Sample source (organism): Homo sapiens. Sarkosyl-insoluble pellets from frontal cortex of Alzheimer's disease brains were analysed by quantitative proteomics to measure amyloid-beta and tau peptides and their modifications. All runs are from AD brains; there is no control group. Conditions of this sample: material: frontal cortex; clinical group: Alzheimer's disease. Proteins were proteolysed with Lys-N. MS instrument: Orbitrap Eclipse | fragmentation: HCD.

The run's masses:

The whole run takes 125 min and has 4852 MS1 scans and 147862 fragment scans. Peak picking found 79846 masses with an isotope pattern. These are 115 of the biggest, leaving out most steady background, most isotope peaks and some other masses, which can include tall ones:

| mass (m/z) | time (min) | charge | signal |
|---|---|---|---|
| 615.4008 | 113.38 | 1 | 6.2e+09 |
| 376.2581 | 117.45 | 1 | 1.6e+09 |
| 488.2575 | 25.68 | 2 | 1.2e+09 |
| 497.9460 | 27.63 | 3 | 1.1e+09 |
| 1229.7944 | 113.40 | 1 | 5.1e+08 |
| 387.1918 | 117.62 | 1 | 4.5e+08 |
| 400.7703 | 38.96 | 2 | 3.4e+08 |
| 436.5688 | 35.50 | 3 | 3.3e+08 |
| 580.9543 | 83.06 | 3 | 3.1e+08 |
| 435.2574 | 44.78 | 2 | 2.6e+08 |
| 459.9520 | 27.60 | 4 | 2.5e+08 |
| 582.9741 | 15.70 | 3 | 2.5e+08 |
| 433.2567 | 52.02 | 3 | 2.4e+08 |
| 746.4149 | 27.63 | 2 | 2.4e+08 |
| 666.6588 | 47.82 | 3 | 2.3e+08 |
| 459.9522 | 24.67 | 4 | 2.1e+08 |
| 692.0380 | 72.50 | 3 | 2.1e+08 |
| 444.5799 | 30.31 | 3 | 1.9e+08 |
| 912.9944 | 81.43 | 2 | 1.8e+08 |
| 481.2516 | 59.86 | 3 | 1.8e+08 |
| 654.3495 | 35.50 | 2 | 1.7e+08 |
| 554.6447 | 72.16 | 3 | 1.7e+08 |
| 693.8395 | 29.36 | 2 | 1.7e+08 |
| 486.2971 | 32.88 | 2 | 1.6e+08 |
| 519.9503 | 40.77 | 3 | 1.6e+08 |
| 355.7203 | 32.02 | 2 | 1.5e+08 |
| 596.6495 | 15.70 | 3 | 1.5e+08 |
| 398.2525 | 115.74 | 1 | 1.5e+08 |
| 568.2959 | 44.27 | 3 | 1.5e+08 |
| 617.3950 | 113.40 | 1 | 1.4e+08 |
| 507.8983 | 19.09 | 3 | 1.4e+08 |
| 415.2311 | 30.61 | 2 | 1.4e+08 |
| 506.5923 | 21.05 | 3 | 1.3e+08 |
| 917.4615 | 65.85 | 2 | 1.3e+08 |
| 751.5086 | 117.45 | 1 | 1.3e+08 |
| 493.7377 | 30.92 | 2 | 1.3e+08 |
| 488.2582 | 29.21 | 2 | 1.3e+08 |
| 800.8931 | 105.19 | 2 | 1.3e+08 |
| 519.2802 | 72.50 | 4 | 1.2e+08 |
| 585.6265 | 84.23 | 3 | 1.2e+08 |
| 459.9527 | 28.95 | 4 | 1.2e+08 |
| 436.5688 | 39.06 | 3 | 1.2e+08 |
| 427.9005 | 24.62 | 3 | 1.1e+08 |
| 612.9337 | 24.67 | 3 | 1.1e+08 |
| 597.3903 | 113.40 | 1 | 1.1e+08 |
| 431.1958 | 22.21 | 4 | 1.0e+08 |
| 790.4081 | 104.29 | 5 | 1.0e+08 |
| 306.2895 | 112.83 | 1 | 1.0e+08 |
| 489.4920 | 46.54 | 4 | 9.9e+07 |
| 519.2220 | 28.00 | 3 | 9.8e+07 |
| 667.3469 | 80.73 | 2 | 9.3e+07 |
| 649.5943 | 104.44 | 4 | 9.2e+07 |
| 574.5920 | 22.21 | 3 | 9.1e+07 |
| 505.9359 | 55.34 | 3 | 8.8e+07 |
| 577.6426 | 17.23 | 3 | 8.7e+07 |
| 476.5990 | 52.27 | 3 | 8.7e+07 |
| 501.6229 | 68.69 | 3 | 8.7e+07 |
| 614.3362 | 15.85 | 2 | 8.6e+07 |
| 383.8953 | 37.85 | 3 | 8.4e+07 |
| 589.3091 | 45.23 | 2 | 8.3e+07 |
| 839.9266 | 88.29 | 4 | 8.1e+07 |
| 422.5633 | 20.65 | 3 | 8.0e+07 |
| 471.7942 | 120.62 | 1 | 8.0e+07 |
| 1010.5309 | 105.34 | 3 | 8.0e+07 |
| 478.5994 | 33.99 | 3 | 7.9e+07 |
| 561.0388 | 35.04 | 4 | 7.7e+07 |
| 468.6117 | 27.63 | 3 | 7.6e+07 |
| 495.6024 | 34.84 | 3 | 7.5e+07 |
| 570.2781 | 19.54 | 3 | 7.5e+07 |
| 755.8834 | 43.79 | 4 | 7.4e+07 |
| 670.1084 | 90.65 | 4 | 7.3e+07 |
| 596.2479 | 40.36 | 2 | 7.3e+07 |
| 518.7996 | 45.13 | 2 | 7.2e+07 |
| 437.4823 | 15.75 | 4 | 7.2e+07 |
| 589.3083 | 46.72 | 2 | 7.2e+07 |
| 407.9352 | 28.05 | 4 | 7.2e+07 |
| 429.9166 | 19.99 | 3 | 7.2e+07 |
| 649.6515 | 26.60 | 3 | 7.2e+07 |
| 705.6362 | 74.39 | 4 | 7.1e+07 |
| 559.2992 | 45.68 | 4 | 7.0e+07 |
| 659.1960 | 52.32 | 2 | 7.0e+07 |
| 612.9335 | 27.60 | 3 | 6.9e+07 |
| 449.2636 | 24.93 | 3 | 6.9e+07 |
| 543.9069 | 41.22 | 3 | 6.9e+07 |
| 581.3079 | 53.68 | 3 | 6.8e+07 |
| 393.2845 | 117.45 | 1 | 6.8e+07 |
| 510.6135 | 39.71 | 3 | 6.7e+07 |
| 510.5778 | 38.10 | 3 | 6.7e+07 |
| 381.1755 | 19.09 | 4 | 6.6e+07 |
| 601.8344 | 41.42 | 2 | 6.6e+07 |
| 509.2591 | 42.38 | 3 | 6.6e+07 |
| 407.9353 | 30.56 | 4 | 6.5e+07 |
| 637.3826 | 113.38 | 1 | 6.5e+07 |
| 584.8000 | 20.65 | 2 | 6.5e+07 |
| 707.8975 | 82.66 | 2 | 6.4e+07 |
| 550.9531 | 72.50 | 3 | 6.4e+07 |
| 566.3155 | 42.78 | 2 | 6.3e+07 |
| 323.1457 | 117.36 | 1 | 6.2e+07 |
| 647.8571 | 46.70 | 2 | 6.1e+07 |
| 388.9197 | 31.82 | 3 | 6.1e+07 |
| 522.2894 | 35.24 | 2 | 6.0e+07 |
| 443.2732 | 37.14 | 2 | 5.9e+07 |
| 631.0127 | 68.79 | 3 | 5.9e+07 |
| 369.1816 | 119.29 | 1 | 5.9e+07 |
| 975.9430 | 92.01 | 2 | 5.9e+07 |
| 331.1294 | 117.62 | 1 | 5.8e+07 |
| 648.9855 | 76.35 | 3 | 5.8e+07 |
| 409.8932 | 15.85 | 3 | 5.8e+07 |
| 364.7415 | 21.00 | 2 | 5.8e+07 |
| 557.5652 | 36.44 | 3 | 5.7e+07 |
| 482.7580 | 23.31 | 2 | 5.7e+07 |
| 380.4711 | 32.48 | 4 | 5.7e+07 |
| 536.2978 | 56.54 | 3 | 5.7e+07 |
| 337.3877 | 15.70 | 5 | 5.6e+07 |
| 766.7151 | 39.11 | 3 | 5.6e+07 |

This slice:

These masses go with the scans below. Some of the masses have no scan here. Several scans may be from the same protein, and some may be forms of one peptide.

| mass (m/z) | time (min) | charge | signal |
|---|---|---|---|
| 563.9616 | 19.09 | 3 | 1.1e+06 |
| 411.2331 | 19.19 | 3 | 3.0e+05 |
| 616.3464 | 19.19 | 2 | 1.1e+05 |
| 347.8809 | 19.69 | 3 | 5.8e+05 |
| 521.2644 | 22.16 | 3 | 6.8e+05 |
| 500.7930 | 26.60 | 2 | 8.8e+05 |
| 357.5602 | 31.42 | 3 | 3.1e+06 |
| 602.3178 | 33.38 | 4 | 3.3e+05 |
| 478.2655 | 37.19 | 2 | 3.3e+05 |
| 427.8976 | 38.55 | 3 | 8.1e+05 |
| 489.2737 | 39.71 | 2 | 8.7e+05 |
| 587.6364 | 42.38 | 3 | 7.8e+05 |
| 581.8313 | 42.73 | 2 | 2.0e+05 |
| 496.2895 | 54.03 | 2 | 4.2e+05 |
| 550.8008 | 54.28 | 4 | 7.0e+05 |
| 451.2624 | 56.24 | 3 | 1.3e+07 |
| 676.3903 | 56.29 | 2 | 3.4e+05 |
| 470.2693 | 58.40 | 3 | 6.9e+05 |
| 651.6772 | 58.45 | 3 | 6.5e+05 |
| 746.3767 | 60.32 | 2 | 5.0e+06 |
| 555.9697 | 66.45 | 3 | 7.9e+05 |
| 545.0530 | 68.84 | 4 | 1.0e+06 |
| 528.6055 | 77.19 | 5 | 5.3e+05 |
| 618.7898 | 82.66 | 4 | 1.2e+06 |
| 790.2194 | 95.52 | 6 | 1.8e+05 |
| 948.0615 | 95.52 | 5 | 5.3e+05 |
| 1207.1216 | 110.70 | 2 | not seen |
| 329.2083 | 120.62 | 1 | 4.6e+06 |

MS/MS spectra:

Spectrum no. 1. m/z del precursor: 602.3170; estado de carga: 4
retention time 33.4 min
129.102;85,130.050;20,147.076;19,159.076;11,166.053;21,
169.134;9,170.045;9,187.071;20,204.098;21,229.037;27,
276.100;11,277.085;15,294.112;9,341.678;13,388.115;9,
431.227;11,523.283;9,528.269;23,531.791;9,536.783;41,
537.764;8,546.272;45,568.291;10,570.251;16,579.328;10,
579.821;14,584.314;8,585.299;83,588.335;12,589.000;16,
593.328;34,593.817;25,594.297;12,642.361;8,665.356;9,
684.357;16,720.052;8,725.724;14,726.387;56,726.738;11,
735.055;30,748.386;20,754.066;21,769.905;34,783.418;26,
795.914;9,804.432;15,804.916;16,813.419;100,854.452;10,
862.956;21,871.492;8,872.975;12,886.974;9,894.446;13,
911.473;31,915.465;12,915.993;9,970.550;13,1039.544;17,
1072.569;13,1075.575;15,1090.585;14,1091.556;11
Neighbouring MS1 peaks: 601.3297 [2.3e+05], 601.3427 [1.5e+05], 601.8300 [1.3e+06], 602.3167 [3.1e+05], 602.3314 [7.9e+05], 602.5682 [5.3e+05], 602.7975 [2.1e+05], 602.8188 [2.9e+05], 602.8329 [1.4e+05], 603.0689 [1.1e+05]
Matched peaks: 130.050 -> y1-NH3, 147.076 -> y1, 159.076 -> internal AS, 187.071 -> y2-NH3, 204.098 -> y2, 341.678 -> b7++, 431.227 -> b4, 528.269 -> b5, 546.272 -> b12-H2O++, 585.299 -> b6, 726.387 -> y15++, 735.055 -> b23+++, 754.066 -> b24+++, 769.905 -> y16++, 804.916 -> y17-NH3++, 813.419 -> y17++, 854.452 -> y18-NH3++, 862.956 -> y18++, 911.473 -> y19++, 1091.556 -> b12-H2O
Proposed peptides: {"KNTSPGPVSSPGRASGTTRPGPLGQ": "very likely, 90%"}
Source protein: Proline-rich protein 36 (PRR36, Q9H6K5)

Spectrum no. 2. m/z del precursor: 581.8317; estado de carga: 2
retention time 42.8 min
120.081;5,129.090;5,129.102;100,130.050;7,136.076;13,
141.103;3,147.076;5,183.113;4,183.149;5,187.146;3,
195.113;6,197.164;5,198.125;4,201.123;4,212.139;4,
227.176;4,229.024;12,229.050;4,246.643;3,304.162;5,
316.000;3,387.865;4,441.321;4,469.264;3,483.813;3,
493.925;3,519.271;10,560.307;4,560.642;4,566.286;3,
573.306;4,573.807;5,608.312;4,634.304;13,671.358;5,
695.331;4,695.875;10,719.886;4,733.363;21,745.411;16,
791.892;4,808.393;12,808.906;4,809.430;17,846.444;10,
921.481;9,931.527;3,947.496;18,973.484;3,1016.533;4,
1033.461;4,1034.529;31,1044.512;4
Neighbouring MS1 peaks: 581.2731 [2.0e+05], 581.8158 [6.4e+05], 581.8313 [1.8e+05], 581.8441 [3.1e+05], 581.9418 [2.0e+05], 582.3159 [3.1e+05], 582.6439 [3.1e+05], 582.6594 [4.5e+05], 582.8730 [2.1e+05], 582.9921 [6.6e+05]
Matched peaks: 120.081 -> Imm-F, 130.050 -> y1-NH3, 147.076 -> y1, 608.312 -> y5, 808.393 -> y7, 921.481 -> y8, 1016.533 -> y9-H2O
Proposed peptides: {"KLLAEFASRQ": "very likely, 85%", "something else": "long shot, 15%"}
Source protein: E3 ubiquitin-protein ligase UBR3 (UBR3, Q6ZT12)
Probably co-isolated: KSTLVDALC[+57.0215]R, charge 2, m/z 581.82; its peaks: 519.271 -> y4, 733.363 -> y6, 846.444 -> y7, 947.496 -> y8, 1034.529 -> y9

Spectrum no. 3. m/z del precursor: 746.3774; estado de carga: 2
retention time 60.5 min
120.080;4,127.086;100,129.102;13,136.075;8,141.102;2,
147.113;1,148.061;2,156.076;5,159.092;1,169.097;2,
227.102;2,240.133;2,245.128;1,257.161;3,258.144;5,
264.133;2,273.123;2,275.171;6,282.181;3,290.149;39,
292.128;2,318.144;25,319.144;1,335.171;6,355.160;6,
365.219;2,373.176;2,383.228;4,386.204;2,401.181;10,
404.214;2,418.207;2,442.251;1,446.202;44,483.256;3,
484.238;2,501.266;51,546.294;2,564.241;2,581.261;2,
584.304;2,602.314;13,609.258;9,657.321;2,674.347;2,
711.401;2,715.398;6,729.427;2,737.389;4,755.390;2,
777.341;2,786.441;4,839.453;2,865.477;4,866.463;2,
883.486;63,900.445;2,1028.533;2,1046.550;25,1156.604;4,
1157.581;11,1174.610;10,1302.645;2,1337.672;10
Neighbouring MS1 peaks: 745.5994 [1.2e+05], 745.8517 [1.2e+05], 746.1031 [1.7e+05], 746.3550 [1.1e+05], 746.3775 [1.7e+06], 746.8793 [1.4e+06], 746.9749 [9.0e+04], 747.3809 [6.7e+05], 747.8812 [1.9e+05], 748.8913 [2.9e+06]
Matched peaks: none
Proposed peptides: none found

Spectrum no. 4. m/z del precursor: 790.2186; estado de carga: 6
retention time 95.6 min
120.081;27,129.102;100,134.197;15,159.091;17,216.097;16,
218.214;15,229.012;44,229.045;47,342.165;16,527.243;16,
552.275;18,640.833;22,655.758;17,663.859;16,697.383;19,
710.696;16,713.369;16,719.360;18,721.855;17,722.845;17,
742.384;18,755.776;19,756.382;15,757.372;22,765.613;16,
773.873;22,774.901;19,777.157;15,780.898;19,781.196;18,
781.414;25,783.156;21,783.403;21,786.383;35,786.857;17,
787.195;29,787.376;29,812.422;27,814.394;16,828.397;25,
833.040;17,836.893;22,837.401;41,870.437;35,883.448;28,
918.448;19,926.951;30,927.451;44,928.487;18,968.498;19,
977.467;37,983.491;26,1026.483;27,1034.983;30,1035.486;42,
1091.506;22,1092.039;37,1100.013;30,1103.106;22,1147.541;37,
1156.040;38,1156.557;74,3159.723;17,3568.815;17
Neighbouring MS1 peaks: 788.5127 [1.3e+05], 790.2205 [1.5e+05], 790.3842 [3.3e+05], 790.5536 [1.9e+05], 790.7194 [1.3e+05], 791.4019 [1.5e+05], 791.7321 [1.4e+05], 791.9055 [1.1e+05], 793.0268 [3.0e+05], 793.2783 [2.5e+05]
Matched peaks: 120.081 -> Imm-F, 527.243 -> internal PVDTN, 640.833 -> y10++, 697.383 -> y11++, 721.855 -> b12++, 786.383 -> b13++, 812.422 -> y13++, 828.397 -> b14-NH3++, 836.893 -> b14++, 837.401 -> b14++ M+1, 918.448 -> y15-NH3++, 926.951 -> y15++, 927.451 -> y15++ M+1, 977.467 -> y16++, 1026.483 -> y17-NH3++, 1034.983 -> y17++, 1035.486 -> y17++ M+1, 1091.506 -> y18++, 1100.013 -> b19++, 1147.541 -> b20-H2O++, 1156.040 -> y19++, 1156.557 -> b20++
Proposed peptides: {"KEEPPHREVPENETPVDTNLIELDTNDDDIVFEDFARQRL at M+1": "very likely, 90%"}
Source protein: Beta-arrestin-1 (ARRB1, P49407)

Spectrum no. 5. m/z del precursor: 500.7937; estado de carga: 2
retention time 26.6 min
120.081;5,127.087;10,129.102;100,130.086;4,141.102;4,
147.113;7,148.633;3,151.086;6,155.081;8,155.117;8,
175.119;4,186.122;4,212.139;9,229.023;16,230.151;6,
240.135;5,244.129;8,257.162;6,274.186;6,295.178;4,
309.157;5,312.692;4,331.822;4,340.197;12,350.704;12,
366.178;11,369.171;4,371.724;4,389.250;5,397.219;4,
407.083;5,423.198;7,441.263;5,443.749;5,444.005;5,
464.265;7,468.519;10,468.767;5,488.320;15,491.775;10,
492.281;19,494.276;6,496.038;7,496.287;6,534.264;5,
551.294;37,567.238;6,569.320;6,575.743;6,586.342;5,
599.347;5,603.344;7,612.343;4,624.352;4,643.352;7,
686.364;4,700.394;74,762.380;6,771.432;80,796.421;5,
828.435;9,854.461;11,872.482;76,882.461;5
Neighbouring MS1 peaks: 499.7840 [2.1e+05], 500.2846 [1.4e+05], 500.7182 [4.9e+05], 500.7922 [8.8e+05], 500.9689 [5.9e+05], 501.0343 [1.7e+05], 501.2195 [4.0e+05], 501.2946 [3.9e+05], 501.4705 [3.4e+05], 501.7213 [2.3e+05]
Matched peaks: 212.139 -> b2-H2O, 230.151 -> b2, 350.704 -> y6++, 389.250 -> y3, 441.263 -> b8++, 488.320 -> y4, 492.281 -> precursor-NH3++, 603.344 -> y5, 612.343 -> b6, 700.394 -> y6, 771.432 -> y7, 854.461 -> y8-H2O, 872.482 -> y8
Proposed peptides: {"KTAPDVLRT": "near certain, 99%"}
Source protein: Receptor-type tyrosine-protein phosphatase delta (PTPRD, P23468)

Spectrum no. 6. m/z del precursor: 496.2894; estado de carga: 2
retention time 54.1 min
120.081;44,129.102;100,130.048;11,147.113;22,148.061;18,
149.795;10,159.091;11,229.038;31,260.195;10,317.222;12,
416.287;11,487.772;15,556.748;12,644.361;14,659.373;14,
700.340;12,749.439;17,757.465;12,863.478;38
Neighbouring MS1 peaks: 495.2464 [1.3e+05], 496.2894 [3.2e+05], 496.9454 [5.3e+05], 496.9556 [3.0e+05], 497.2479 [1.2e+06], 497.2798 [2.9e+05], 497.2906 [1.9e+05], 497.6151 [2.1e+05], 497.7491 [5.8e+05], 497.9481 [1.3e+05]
Matched peaks: 120.081 -> Imm-F, 129.102 -> y1-H2O, 147.113 -> y1, 159.091 -> Imm-W, 260.195 -> y2, 317.222 -> y3, 416.287 -> y4, 487.772 -> precursor-NH3++, 749.439 -> y6, 863.478 -> y7
Proposed peptides: {"KNWFVGLK": "near certain, 99%"}
Source protein: Fibroblast growth factor 1 (FGF1, P05230)

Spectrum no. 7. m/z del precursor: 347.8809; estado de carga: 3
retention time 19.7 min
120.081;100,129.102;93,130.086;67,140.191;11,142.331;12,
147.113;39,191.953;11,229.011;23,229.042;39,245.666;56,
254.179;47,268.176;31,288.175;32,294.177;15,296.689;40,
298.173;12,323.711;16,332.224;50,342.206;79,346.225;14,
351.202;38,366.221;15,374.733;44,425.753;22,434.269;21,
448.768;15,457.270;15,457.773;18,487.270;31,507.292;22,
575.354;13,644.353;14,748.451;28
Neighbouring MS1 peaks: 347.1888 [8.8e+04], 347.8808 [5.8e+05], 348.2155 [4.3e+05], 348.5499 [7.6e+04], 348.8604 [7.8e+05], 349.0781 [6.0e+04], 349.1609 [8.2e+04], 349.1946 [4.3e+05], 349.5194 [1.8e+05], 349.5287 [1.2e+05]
Matched peaks: 120.081 -> Imm-F, 129.102 -> y1-H2O, 130.086 -> y1-NH3, 147.113 -> y1, 268.176 -> b4++, 288.175 -> b5-NH3++, 294.177 -> y2, 296.689 -> b5++, 342.206 -> precursor-NH3+++, 346.225 -> b6++, 351.202 -> y3, 366.221 -> b7-NH3++, 374.733 -> b7++, 457.270 -> y8++, 507.292 -> y5, 644.353 -> y6, 748.451 -> b7
Proposed peptides: {"KRIHGVGFK": "near certain, 99%"}
Source protein: Large ribosomal subunit protein eL31 (RPL31, P62899)

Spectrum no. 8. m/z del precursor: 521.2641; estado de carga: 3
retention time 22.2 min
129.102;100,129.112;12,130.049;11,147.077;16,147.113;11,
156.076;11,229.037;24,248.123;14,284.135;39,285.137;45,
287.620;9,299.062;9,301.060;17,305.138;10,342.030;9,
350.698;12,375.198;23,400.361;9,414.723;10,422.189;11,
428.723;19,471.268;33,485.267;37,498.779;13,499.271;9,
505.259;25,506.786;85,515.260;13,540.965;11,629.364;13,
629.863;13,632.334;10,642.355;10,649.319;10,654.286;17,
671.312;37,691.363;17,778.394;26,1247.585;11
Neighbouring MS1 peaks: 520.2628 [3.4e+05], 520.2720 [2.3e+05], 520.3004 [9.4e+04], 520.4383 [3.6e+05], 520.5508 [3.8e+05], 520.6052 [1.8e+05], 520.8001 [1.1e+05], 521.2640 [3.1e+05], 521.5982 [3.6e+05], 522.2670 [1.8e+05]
Matched peaks: 130.049 -> y1-NH3, 147.077 -> y1, 248.123 -> y2, 505.259 -> y4, 515.260 -> precursor-H2O+++, 649.319 -> b12-NH3++, 654.286 -> b6-NH3, 671.312 -> b6, 691.363 -> y6, 778.394 -> y7
Proposed peptides: {"KQGQDNLSSVKETQ": "very likely, 90%"}
Source protein: Endoplasmic reticulum resident protein 29 (ERP29, P30040)

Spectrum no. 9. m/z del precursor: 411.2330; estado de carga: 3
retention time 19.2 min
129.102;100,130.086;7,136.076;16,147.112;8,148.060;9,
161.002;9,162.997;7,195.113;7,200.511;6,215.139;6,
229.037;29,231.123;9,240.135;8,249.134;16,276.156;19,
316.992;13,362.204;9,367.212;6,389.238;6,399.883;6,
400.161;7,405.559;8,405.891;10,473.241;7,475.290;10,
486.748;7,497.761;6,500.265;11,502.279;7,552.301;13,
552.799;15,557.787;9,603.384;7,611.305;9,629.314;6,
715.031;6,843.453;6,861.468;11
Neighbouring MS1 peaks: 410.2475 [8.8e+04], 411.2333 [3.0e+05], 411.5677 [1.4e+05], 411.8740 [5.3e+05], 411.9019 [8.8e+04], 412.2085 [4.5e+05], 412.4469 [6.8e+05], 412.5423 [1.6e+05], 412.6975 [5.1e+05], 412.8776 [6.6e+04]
Matched peaks: 129.102 -> y1-H2O, 130.086 -> y1-NH3, 147.112 -> y1, 362.204 -> y3, 405.559 -> precursor-NH3+++, 405.891 -> precursor-NH3+++ M+1, 475.290 -> y4, 486.748 -> y8-H2O++, 500.265 -> b4, 552.301 -> y9++, 552.799 -> y9++ M+1, 603.384 -> y5, 611.305 -> b5-H2O, 629.314 -> b5, 843.453 -> y7-H2O, 861.468 -> y7
Proposed peptides: {"KLEEEKLSQK": "near certain, 99%"}
Source protein: Coatomer subunit beta (COPB1, P53618)

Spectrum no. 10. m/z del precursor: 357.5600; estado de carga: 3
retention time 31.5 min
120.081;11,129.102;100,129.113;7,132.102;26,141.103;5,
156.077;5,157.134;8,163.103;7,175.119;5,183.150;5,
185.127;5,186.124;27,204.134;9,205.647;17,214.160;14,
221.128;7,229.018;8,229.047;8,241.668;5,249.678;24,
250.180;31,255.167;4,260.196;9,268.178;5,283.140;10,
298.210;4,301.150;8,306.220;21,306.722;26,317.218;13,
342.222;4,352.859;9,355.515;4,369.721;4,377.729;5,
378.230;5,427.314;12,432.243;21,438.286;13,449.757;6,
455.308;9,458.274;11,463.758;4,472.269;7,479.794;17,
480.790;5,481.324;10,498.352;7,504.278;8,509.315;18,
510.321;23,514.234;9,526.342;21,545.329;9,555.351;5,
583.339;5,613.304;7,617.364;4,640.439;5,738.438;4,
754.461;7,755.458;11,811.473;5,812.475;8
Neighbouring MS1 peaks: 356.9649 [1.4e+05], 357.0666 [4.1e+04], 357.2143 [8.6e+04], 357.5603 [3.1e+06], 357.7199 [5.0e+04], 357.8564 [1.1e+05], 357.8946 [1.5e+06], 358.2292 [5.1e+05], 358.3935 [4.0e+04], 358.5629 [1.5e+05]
Matched peaks: 129.113 -> Imm-R, 132.102 -> y1, 163.103 -> b3-NH3++, 255.167 -> b5-NH3++, 260.196 -> y2, 268.178 -> b2-NH3, 298.210 -> internal LAL, 301.150 -> internal DGK, 317.218 -> y3, 342.222 -> b3, 377.729 -> b7++, 427.314 -> a4, 432.243 -> y4, 438.286 -> b4-NH3, 455.308 -> b4, 498.352 -> a5, 509.315 -> b5-NH3, 526.342 -> b5, 545.329 -> y5, 754.461 -> b7, 811.473 -> b8
Proposed peptides: {"KRGLALDGKL": "near certain, 99%"}
Source protein: Beta-arrestin-1 (ARRB1, P49407) (or a close relative)

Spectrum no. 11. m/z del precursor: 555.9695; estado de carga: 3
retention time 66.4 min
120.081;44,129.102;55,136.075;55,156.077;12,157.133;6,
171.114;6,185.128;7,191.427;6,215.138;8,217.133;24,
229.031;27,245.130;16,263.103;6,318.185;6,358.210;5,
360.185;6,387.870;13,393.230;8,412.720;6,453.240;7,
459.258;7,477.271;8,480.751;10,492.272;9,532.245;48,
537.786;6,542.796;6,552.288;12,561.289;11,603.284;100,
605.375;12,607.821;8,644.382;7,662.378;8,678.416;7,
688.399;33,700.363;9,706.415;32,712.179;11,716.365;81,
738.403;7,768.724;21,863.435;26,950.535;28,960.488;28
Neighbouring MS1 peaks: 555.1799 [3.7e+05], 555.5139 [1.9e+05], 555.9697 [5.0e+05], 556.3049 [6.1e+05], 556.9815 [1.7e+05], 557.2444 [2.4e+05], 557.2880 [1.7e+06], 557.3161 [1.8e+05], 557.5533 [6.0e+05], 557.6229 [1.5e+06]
Matched peaks: 120.081 -> Imm-F, 136.075 -> Imm-Y, 157.133 -> internal LA-CO, 185.128 -> internal LA, 215.138 -> internal TL, 217.133 -> internal PF-CO, 245.130 -> internal PF, 358.210 -> internal PFL, 393.230 -> b7-H2O++, 459.258 -> internal LTPF, 477.271 -> internal VYTL, 480.751 -> y8++, 492.272 -> b4, 532.245 -> y4, 603.284 -> y5, 605.375 -> b5, 678.416 -> a6, 688.399 -> b6-H2O, 706.415 -> b6, 716.365 -> y6, 863.435 -> y7, 950.535 -> b8, 960.488 -> y8
Proposed peptides: {"KVYTLTPFLANNRE": "near certain, 99%"}
Source protein: Beta-arrestin-1 (ARRB1, P49407)

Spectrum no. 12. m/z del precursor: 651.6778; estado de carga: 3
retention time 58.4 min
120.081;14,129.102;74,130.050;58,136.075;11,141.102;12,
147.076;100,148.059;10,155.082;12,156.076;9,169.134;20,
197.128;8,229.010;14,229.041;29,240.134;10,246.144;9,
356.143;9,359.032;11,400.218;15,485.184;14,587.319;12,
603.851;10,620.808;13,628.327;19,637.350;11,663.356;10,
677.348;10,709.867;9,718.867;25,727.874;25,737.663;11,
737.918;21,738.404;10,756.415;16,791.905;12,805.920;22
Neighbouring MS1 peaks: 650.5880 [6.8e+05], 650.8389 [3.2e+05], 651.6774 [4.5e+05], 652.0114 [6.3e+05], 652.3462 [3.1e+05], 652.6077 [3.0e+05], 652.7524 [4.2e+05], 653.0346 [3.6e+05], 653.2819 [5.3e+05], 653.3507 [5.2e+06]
Matched peaks: 130.050 -> y1-NH3, 147.076 -> y1, 155.082 -> internal GP, 169.134 -> internal PV-CO, 197.128 -> internal PV, 240.134 -> b2-H2O, 246.144 -> y2, 356.143 -> internal PEE, 400.218 -> y4, 485.184 -> internal PEEE, 620.808 -> b11++, 628.327 -> b6, 663.356 -> y12++, 677.348 -> b12++, 718.867 -> b13-H2O++, 727.874 -> b13++, 738.404 -> b7-H2O, 756.415 -> b7, 805.920 -> b15++
Proposed peptides: {"KEAGELKPEEEITVGPVQ": "near certain, 99%"}
Source protein: Coatomer subunit beta (COPB1, P53618)

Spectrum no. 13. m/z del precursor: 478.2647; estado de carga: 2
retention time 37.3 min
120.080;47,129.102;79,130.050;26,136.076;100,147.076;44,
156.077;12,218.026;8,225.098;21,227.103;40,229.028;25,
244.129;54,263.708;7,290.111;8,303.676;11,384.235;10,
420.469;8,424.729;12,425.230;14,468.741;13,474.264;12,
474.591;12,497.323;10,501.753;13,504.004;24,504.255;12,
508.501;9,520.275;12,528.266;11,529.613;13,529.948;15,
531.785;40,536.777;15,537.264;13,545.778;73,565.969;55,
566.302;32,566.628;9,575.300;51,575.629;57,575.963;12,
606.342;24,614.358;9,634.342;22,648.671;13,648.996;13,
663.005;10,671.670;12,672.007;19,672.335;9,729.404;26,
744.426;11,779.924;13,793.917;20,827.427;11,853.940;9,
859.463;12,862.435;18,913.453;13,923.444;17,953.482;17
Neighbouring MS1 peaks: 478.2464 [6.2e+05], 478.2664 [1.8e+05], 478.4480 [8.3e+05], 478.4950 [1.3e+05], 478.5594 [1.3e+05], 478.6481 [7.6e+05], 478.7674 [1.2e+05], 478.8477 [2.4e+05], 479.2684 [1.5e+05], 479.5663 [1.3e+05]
Matched peaks: none
Proposed peptides: no peptide assigned

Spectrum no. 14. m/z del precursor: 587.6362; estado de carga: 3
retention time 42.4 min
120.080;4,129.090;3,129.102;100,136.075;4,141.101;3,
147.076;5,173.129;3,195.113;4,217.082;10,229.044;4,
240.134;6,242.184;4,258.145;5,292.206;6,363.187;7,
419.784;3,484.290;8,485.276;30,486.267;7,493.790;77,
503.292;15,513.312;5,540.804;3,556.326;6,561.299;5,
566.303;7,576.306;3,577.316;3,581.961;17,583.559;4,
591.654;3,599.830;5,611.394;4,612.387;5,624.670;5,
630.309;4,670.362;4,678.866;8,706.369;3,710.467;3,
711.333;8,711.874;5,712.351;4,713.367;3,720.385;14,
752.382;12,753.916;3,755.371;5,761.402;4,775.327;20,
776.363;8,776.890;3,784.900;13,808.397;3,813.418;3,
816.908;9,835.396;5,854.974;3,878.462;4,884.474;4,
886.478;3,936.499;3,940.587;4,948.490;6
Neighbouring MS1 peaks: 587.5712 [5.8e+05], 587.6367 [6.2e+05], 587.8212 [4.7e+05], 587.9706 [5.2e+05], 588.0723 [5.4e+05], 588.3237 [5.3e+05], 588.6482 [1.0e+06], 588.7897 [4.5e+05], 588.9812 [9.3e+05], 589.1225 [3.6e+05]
Matched peaks: 240.134 -> b2-H2O, 258.145 -> b2, 484.290 -> internal DVRI, 486.267 -> y4-NH3, 493.790 -> y8++, 503.292 -> y4, 566.303 -> precursor-CH4SO+++, 581.961 -> precursor-NH3+++, 599.830 -> y10++, 678.866 -> y12++, 711.333 -> b7-CH4SO, 720.385 -> y13-CH4SO++, 752.382 -> y13++, 775.327 -> b7, 784.900 -> y14-CH4SO++, 808.397 -> y14-NH3++, 816.908 -> y14++
Proposed peptides: {"KEM[+15.9949]GTPDVRIDTRLN": "very likely, 90%"}
Source protein: Large ribosomal subunit protein eL31 (RPL31, P62899)

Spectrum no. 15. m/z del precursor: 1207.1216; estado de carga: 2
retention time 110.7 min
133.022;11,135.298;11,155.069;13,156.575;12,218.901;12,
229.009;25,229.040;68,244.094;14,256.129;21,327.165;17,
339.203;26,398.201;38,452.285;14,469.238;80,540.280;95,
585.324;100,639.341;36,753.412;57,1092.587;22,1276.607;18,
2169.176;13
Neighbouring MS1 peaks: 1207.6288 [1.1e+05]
Matched peaks: 256.129 -> b3, 327.165 -> b4, 339.203 -> internal APGL, 398.201 -> b5, 452.285 -> internal PGLAL, 469.238 -> b6, 540.280 -> b7, 585.324 -> y6, 639.341 -> b8, 753.412 -> y8, 1092.587 -> y11
Proposed peptides: {"[+42.0106]-AAAAAAAVGGQQPSQPELPAPGLALD": "very likely, 90%"}
Source protein: E3 ubiquitin-protein ligase UBR3 (UBR3, Q6ZT12)

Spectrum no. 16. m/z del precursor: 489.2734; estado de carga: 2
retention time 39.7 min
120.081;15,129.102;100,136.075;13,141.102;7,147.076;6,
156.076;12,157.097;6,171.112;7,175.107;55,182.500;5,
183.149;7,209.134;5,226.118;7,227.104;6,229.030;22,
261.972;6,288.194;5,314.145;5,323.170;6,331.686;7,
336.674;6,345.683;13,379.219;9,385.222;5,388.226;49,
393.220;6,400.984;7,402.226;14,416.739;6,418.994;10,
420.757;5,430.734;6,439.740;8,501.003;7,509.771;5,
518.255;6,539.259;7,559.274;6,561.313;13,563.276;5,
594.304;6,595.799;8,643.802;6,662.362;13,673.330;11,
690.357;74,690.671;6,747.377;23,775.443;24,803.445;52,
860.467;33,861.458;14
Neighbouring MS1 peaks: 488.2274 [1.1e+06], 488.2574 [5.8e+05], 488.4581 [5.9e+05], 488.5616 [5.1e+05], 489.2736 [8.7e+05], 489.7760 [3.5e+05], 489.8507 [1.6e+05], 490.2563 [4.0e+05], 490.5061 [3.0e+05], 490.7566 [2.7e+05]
Matched peaks: 120.081 -> Imm-F, 157.097 -> y2-H2O, 175.107 -> y2, 288.194 -> y3, 336.674 -> b5-H2O++, 345.683 -> b5++, 393.220 -> b6-H2O++, 402.226 -> b6++, 430.734 -> b7++, 561.313 -> b4, 662.362 -> a5, 673.330 -> b5-NH3, 690.357 -> b5, 775.443 -> a6, 803.445 -> b6, 860.467 -> b7
Proposed peptides: {"KRFEELGV": "very likely, 85%", "something else": "long shot, 15%"}
Source protein: Lactoylglutathione lyase (GLO1, Q04760)

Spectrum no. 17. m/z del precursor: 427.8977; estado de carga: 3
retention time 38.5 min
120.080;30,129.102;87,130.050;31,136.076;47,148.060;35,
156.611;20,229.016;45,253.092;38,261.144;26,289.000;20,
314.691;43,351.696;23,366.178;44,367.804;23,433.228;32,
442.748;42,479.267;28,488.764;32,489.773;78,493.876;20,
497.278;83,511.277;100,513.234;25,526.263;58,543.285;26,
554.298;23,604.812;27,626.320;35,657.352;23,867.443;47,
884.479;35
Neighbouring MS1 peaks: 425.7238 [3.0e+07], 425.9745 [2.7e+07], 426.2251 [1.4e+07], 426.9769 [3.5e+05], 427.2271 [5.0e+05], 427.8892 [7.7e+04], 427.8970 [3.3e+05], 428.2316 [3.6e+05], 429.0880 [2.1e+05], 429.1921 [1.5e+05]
Matched peaks: 130.050 -> y1-H2O, 148.060 -> y1, 261.144 -> y2, 366.178 -> internal LDH, 442.748 -> b7++, 511.277 -> b8++, 513.234 -> y4, 526.263 -> b4-NH3, 543.285 -> b4, 626.320 -> y5, 867.443 -> b7-NH3, 884.479 -> b7
Proposed peptides: {"KREELLDHLE": "near certain, 99%"}
Source protein: Tropomodulin-1 (TMOD1, P28289)

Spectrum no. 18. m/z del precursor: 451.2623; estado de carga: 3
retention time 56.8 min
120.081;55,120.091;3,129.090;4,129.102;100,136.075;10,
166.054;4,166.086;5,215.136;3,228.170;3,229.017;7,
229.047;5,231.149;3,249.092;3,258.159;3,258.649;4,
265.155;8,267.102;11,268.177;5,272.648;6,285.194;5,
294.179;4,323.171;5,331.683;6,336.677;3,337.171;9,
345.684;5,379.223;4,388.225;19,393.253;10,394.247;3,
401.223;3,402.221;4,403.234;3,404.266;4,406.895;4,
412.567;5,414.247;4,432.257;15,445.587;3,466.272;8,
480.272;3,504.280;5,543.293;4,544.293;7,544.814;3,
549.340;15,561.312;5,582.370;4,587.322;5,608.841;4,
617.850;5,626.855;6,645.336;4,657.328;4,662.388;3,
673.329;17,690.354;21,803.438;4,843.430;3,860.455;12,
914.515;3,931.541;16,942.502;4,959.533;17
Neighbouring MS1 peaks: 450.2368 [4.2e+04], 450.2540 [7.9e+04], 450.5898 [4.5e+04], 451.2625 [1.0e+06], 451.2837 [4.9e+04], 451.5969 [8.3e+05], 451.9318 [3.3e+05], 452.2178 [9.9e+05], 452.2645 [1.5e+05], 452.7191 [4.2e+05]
Relative to scan 16, the neutral mass is about 374.23 Da heavier. Shared peaks include that scan's b4, b5, b5++, b6, b6++ and b7. Moved by the same mass, divided by the ion's charge: scan 16's b7++ to 617.850 (b10++ here), y2 to 549.340 (y5 here).
Matched peaks: 120.081 -> Imm-F, 228.170 -> internal VK, 265.155 -> y2, 268.177 -> b2-NH3, 272.648 -> b4-NH3++, 285.194 -> internal GVK, 336.677 -> b5-H2O++, 337.171 -> b5-NH3++, 345.684 -> b5++, 393.253 -> y3, 402.221 -> b6++, 432.257 -> internal GVKF, 445.587 -> precursor-NH3+++, 480.272 -> b8++, 543.293 -> b4-H2O, 544.293 -> b4-NH3, 549.340 -> y5, 561.312 -> b4, 608.841 -> b10-H2O++, 617.850 -> b10++, 673.329 -> b5-NH3, 690.354 -> b5, 803.438 -> b6, 843.430 -> b7-NH3, 860.455 -> b7, 931.541 -> a8, 942.502 -> b8-NH3, 959.533 -> b8
Proposed peptides: {"KRFEELGVKFV": "near certain, 99%"}
Source protein: Lactoylglutathione lyase (GLO1, Q04760)

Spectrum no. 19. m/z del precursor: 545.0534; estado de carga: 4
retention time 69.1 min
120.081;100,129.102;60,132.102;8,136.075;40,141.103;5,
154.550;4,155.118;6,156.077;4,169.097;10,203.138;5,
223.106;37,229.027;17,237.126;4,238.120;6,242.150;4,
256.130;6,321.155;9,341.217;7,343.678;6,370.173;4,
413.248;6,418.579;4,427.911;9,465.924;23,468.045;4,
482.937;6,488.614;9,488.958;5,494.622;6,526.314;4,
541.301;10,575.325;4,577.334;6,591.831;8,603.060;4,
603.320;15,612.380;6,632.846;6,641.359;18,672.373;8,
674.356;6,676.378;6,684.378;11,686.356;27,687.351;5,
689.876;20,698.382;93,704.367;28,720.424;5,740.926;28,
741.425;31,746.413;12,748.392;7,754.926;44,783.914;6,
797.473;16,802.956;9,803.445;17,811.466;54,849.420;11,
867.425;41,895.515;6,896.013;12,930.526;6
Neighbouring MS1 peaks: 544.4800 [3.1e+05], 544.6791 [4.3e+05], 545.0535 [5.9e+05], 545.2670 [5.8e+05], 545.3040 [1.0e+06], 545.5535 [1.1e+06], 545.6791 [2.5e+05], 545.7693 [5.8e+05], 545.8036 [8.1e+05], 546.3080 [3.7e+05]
Matched peaks: none
Proposed peptides: unidentified

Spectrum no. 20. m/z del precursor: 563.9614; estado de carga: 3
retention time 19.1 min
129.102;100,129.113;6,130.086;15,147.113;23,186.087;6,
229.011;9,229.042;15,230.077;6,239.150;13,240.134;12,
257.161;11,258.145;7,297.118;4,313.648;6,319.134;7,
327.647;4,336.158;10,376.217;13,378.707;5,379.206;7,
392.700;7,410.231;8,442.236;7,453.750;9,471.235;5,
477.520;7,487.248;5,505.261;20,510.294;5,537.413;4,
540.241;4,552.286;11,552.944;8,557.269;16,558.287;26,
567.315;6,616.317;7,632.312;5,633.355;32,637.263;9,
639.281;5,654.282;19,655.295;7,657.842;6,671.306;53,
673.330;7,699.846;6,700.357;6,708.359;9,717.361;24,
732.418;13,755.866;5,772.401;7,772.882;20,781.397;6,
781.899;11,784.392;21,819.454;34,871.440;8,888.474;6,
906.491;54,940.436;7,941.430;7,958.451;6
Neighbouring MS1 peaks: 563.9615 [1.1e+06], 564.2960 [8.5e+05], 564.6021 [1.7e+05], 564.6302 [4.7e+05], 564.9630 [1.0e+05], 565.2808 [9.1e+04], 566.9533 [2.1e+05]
Relative to scan 8, this peptide measures about 128.09 Da heavier. The peaks in common include scan 8's b6. Moved by the same mass: scan 8's y2 to 376.217 (y3 here), y4 to 633.355 (y5 here), y6 to 819.454 (y7 here), y7 to 906.491 (y8 here).
Matched peaks: 129.102 -> y1-H2O, 130.086 -> y1-NH3, 147.113 -> y1, 186.087 -> internal QG, 230.077 -> internal DN, 239.150 -> b2-H2O, 240.134 -> b2-NH3, 257.161 -> b2, 258.145 -> y2-NH3, 327.647 -> b6-NH3++, 336.158 -> b6++, 376.217 -> y3, 392.700 -> b7++, 410.231 -> y7++, 442.236 -> b4, 453.750 -> y8++, 487.248 -> y4-H2O, 505.261 -> y4, 510.294 -> y9++, 540.241 -> b5-NH3, 557.269 -> b5, 558.287 -> precursor-NH3+++, 567.315 -> y10++, 616.317 -> y11-NH3++, 633.355 -> y5, 654.282 -> b6-NH3, 657.842 -> b12++, 671.306 -> b6, 699.846 -> b13-NH3++, 708.359 -> b13++, 717.361 -> y13++, 732.418 -> y6, 772.401 -> b14++, 772.882 -> y14-NH3++, 781.397 -> y14++, 784.392 -> b7, 819.454 -> y7, 871.440 -> b8, 888.474 -> y8-H2O, 906.491 -> y8, 940.436 -> b9-H2O, 941.430 -> b9-NH3, 958.451 -> b9
Proposed peptides: {"KQGQDNLSSVKETQK": "near certain, 99%"}
Source protein: Endoplasmic reticulum resident protein 29 (ERP29, P30040)

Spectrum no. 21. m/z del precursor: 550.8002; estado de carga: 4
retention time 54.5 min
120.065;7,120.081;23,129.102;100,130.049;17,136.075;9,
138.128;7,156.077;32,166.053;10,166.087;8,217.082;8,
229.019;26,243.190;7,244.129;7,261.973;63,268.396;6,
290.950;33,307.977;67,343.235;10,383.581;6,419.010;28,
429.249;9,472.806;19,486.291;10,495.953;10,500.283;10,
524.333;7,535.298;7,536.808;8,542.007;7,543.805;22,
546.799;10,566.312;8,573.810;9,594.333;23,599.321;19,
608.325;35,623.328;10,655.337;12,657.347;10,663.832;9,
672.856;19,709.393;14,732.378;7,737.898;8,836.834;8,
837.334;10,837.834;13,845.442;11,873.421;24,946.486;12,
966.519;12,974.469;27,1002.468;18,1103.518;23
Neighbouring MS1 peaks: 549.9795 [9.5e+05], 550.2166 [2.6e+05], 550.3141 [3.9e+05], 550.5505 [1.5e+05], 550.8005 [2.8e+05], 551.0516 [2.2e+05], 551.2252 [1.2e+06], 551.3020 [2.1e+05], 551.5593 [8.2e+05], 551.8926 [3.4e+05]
Matched peaks: 136.075 -> Imm-Y, 156.077 -> y1, 429.249 -> b4, 535.298 -> b14+++, 573.810 -> y9++, 623.328 -> y10++, 672.856 -> y11++, 966.519 -> b17++
Proposed peptides: {"KGRSAINEVVTREYTINIH": "very likely, 90%"}
Source protein: Large ribosomal subunit protein eL31 (RPL31, P62899)

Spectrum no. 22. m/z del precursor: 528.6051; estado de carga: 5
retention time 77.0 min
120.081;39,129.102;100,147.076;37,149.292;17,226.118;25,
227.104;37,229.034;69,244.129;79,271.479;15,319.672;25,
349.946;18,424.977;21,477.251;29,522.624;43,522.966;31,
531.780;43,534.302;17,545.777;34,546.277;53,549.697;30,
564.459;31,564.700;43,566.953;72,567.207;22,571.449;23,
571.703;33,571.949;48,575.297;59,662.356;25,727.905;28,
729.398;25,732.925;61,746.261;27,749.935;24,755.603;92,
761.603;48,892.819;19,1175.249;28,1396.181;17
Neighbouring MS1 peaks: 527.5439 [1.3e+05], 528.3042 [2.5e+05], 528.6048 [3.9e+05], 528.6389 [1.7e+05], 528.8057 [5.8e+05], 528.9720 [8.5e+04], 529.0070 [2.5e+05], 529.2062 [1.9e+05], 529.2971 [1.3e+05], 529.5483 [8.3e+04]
Matched peaks: none
Proposed peptides: no confident match

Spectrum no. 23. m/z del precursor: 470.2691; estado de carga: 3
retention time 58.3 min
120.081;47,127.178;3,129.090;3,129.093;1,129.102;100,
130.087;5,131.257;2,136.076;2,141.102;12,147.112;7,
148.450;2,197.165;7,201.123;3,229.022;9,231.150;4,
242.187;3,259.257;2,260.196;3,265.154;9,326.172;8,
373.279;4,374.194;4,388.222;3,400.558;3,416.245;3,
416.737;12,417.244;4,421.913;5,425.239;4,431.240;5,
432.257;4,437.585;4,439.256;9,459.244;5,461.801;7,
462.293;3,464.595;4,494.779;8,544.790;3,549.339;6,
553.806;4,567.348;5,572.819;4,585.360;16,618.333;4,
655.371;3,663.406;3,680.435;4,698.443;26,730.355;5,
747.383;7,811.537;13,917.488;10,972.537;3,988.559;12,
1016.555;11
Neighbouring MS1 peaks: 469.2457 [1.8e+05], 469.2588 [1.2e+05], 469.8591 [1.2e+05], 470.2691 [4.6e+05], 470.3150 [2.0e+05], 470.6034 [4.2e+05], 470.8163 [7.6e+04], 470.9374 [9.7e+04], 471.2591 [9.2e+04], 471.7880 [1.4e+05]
Compared with scan 18, the neutral mass is about 57.02 Da heavier. The peaks in common include that scan's y2 and y5. Moved by the same mass, divided by the ion's charge: that scan's b4 to 618.333, b5 to 747.383, b5++ to 374.194, b7 to 917.488, b8 to 1016.555.
Matched peaks: 120.081 -> Imm-F, 265.154 -> y2, 374.194 -> b5++, 432.257 -> internal GVKF, 459.244 -> b7++, 464.595 -> precursor-NH3+++, 549.339 -> y5, 553.806 -> y9-H2O++, 572.819 -> b9++, 618.333 -> b4, 730.355 -> b5-NH3, 747.383 -> b5, 917.488 -> b7, 988.559 -> a8, 1016.555 -> b8
Proposed peptides: {"KRFE[+57.0215]ELGVKFV": "toss-up, 55%", "[+57.0215]-KRFEELGVKFV": "long shot, 5%", "KRFEE[+57.0215]LGVKFV": "long shot, 5%", "something else": "long shot, 35%"}
Source protein: Lactoylglutathione lyase (GLO1, Q04760), if the peptide is right

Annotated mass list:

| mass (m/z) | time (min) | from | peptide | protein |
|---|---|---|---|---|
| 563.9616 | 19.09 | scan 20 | KQGQDNLSSVKETQK | ERP29 |
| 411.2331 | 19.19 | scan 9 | KLEEEKLSQK | COPB1 |
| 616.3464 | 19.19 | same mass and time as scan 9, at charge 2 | KLEEEKLSQK | COPB1 |
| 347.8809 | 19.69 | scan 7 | KRIHGVGFK | RPL31 |
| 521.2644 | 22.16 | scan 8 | KQGQDNLSSVKETQ | ERP29 |
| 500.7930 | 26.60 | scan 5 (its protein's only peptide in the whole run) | KTAPDVLRT | PTPRD (rests on one peptide) |
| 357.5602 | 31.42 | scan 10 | KRGLALDGKL | ARRB1 (or a close relative) |
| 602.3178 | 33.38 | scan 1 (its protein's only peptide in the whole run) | KNTSPGPVSSPGRASGTTRPGPLGQ | PRR36 (rests on one peptide) |
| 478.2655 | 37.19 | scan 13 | unassigned | - |
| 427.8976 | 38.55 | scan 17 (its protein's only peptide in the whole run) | KREELLDHLE | TMOD1 (rests on one peptide) |
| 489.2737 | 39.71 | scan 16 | KRFEELGV | GLO1 |
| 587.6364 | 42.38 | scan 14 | KEM[+15.9949]GTPDVRIDTRLN | RPL31 |
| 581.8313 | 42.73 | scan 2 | KLLAEFASRQ | UBR3 |
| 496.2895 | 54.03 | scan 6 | KNWFVGLK | FGF1 |
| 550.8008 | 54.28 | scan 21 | KGRSAINEVVTREYTINIH | RPL31 |
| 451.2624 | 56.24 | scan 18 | KRFEELGVKFV | GLO1 |
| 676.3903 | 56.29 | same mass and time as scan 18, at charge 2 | KRFEELGVKFV | GLO1 |
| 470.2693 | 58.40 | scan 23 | KRFE[+57.0215]ELGVKFV (uncertain) | GLO1, if the peptide is right |
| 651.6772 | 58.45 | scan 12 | KEAGELKPEEEITVGPVQ | COPB1 |
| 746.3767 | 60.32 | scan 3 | unassigned | - |
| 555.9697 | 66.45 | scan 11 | KVYTLTPFLANNRE | ARRB1 |
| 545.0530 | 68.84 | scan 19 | unassigned | - |
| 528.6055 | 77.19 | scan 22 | unassigned | - |
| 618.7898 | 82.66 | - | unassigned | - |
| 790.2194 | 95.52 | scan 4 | KEEPPHREVPENETPVDTNLIELDTNDDDIVFEDFARQRL at M+1 | ARRB1 |
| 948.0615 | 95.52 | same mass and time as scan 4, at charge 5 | KEEPPHREVPENETPVDTNLIELDTNDDDIVFEDFARQRL at M+1 | ARRB1 |
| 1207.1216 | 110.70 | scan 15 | [+42.0106]-AAAAAAAVGGQQPSQPELPAPGLALD | UBR3 |
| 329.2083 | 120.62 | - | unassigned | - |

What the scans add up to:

- Scans 2 and 15: 2 peptides of E3 ubiquitin-protein ligase UBR3 (UBR3, Q6ZT12). These scans cover residues 2-27 and 1192-1201 of its 1888 residues.
- Scans 4, 10 and 11: 3 peptides of Beta-arrestin-1 (ARRB1, P49407). These scans cover residues 270-293 and 357-396 of its 418 residues. 1 of the peptides could also come from a close relative.
- Scans 7, 14 and 21: 3 peptides of Large ribosomal subunit protein eL31 (RPL31, P62899). These scans cover residues 12-39 and 55-69 of its 125 residues.
- Scans 8 and 20: 2 peptides of Endoplasmic reticulum resident protein 29 (ERP29, P30040). These scans cover residues 182-196 of its 261 residues.
- Scans 9 and 12: 2 peptides of Coatomer subunit beta (COPB1, P53618). These scans cover residues 495-512 and 646-655 of its 953 residues.
- Scans 16 and 18: 2 peptides of Lactoylglutathione lyase (GLO1, Q04760). These scans cover residues 140-150 of its 184 residues. Scan 23 may belong here too.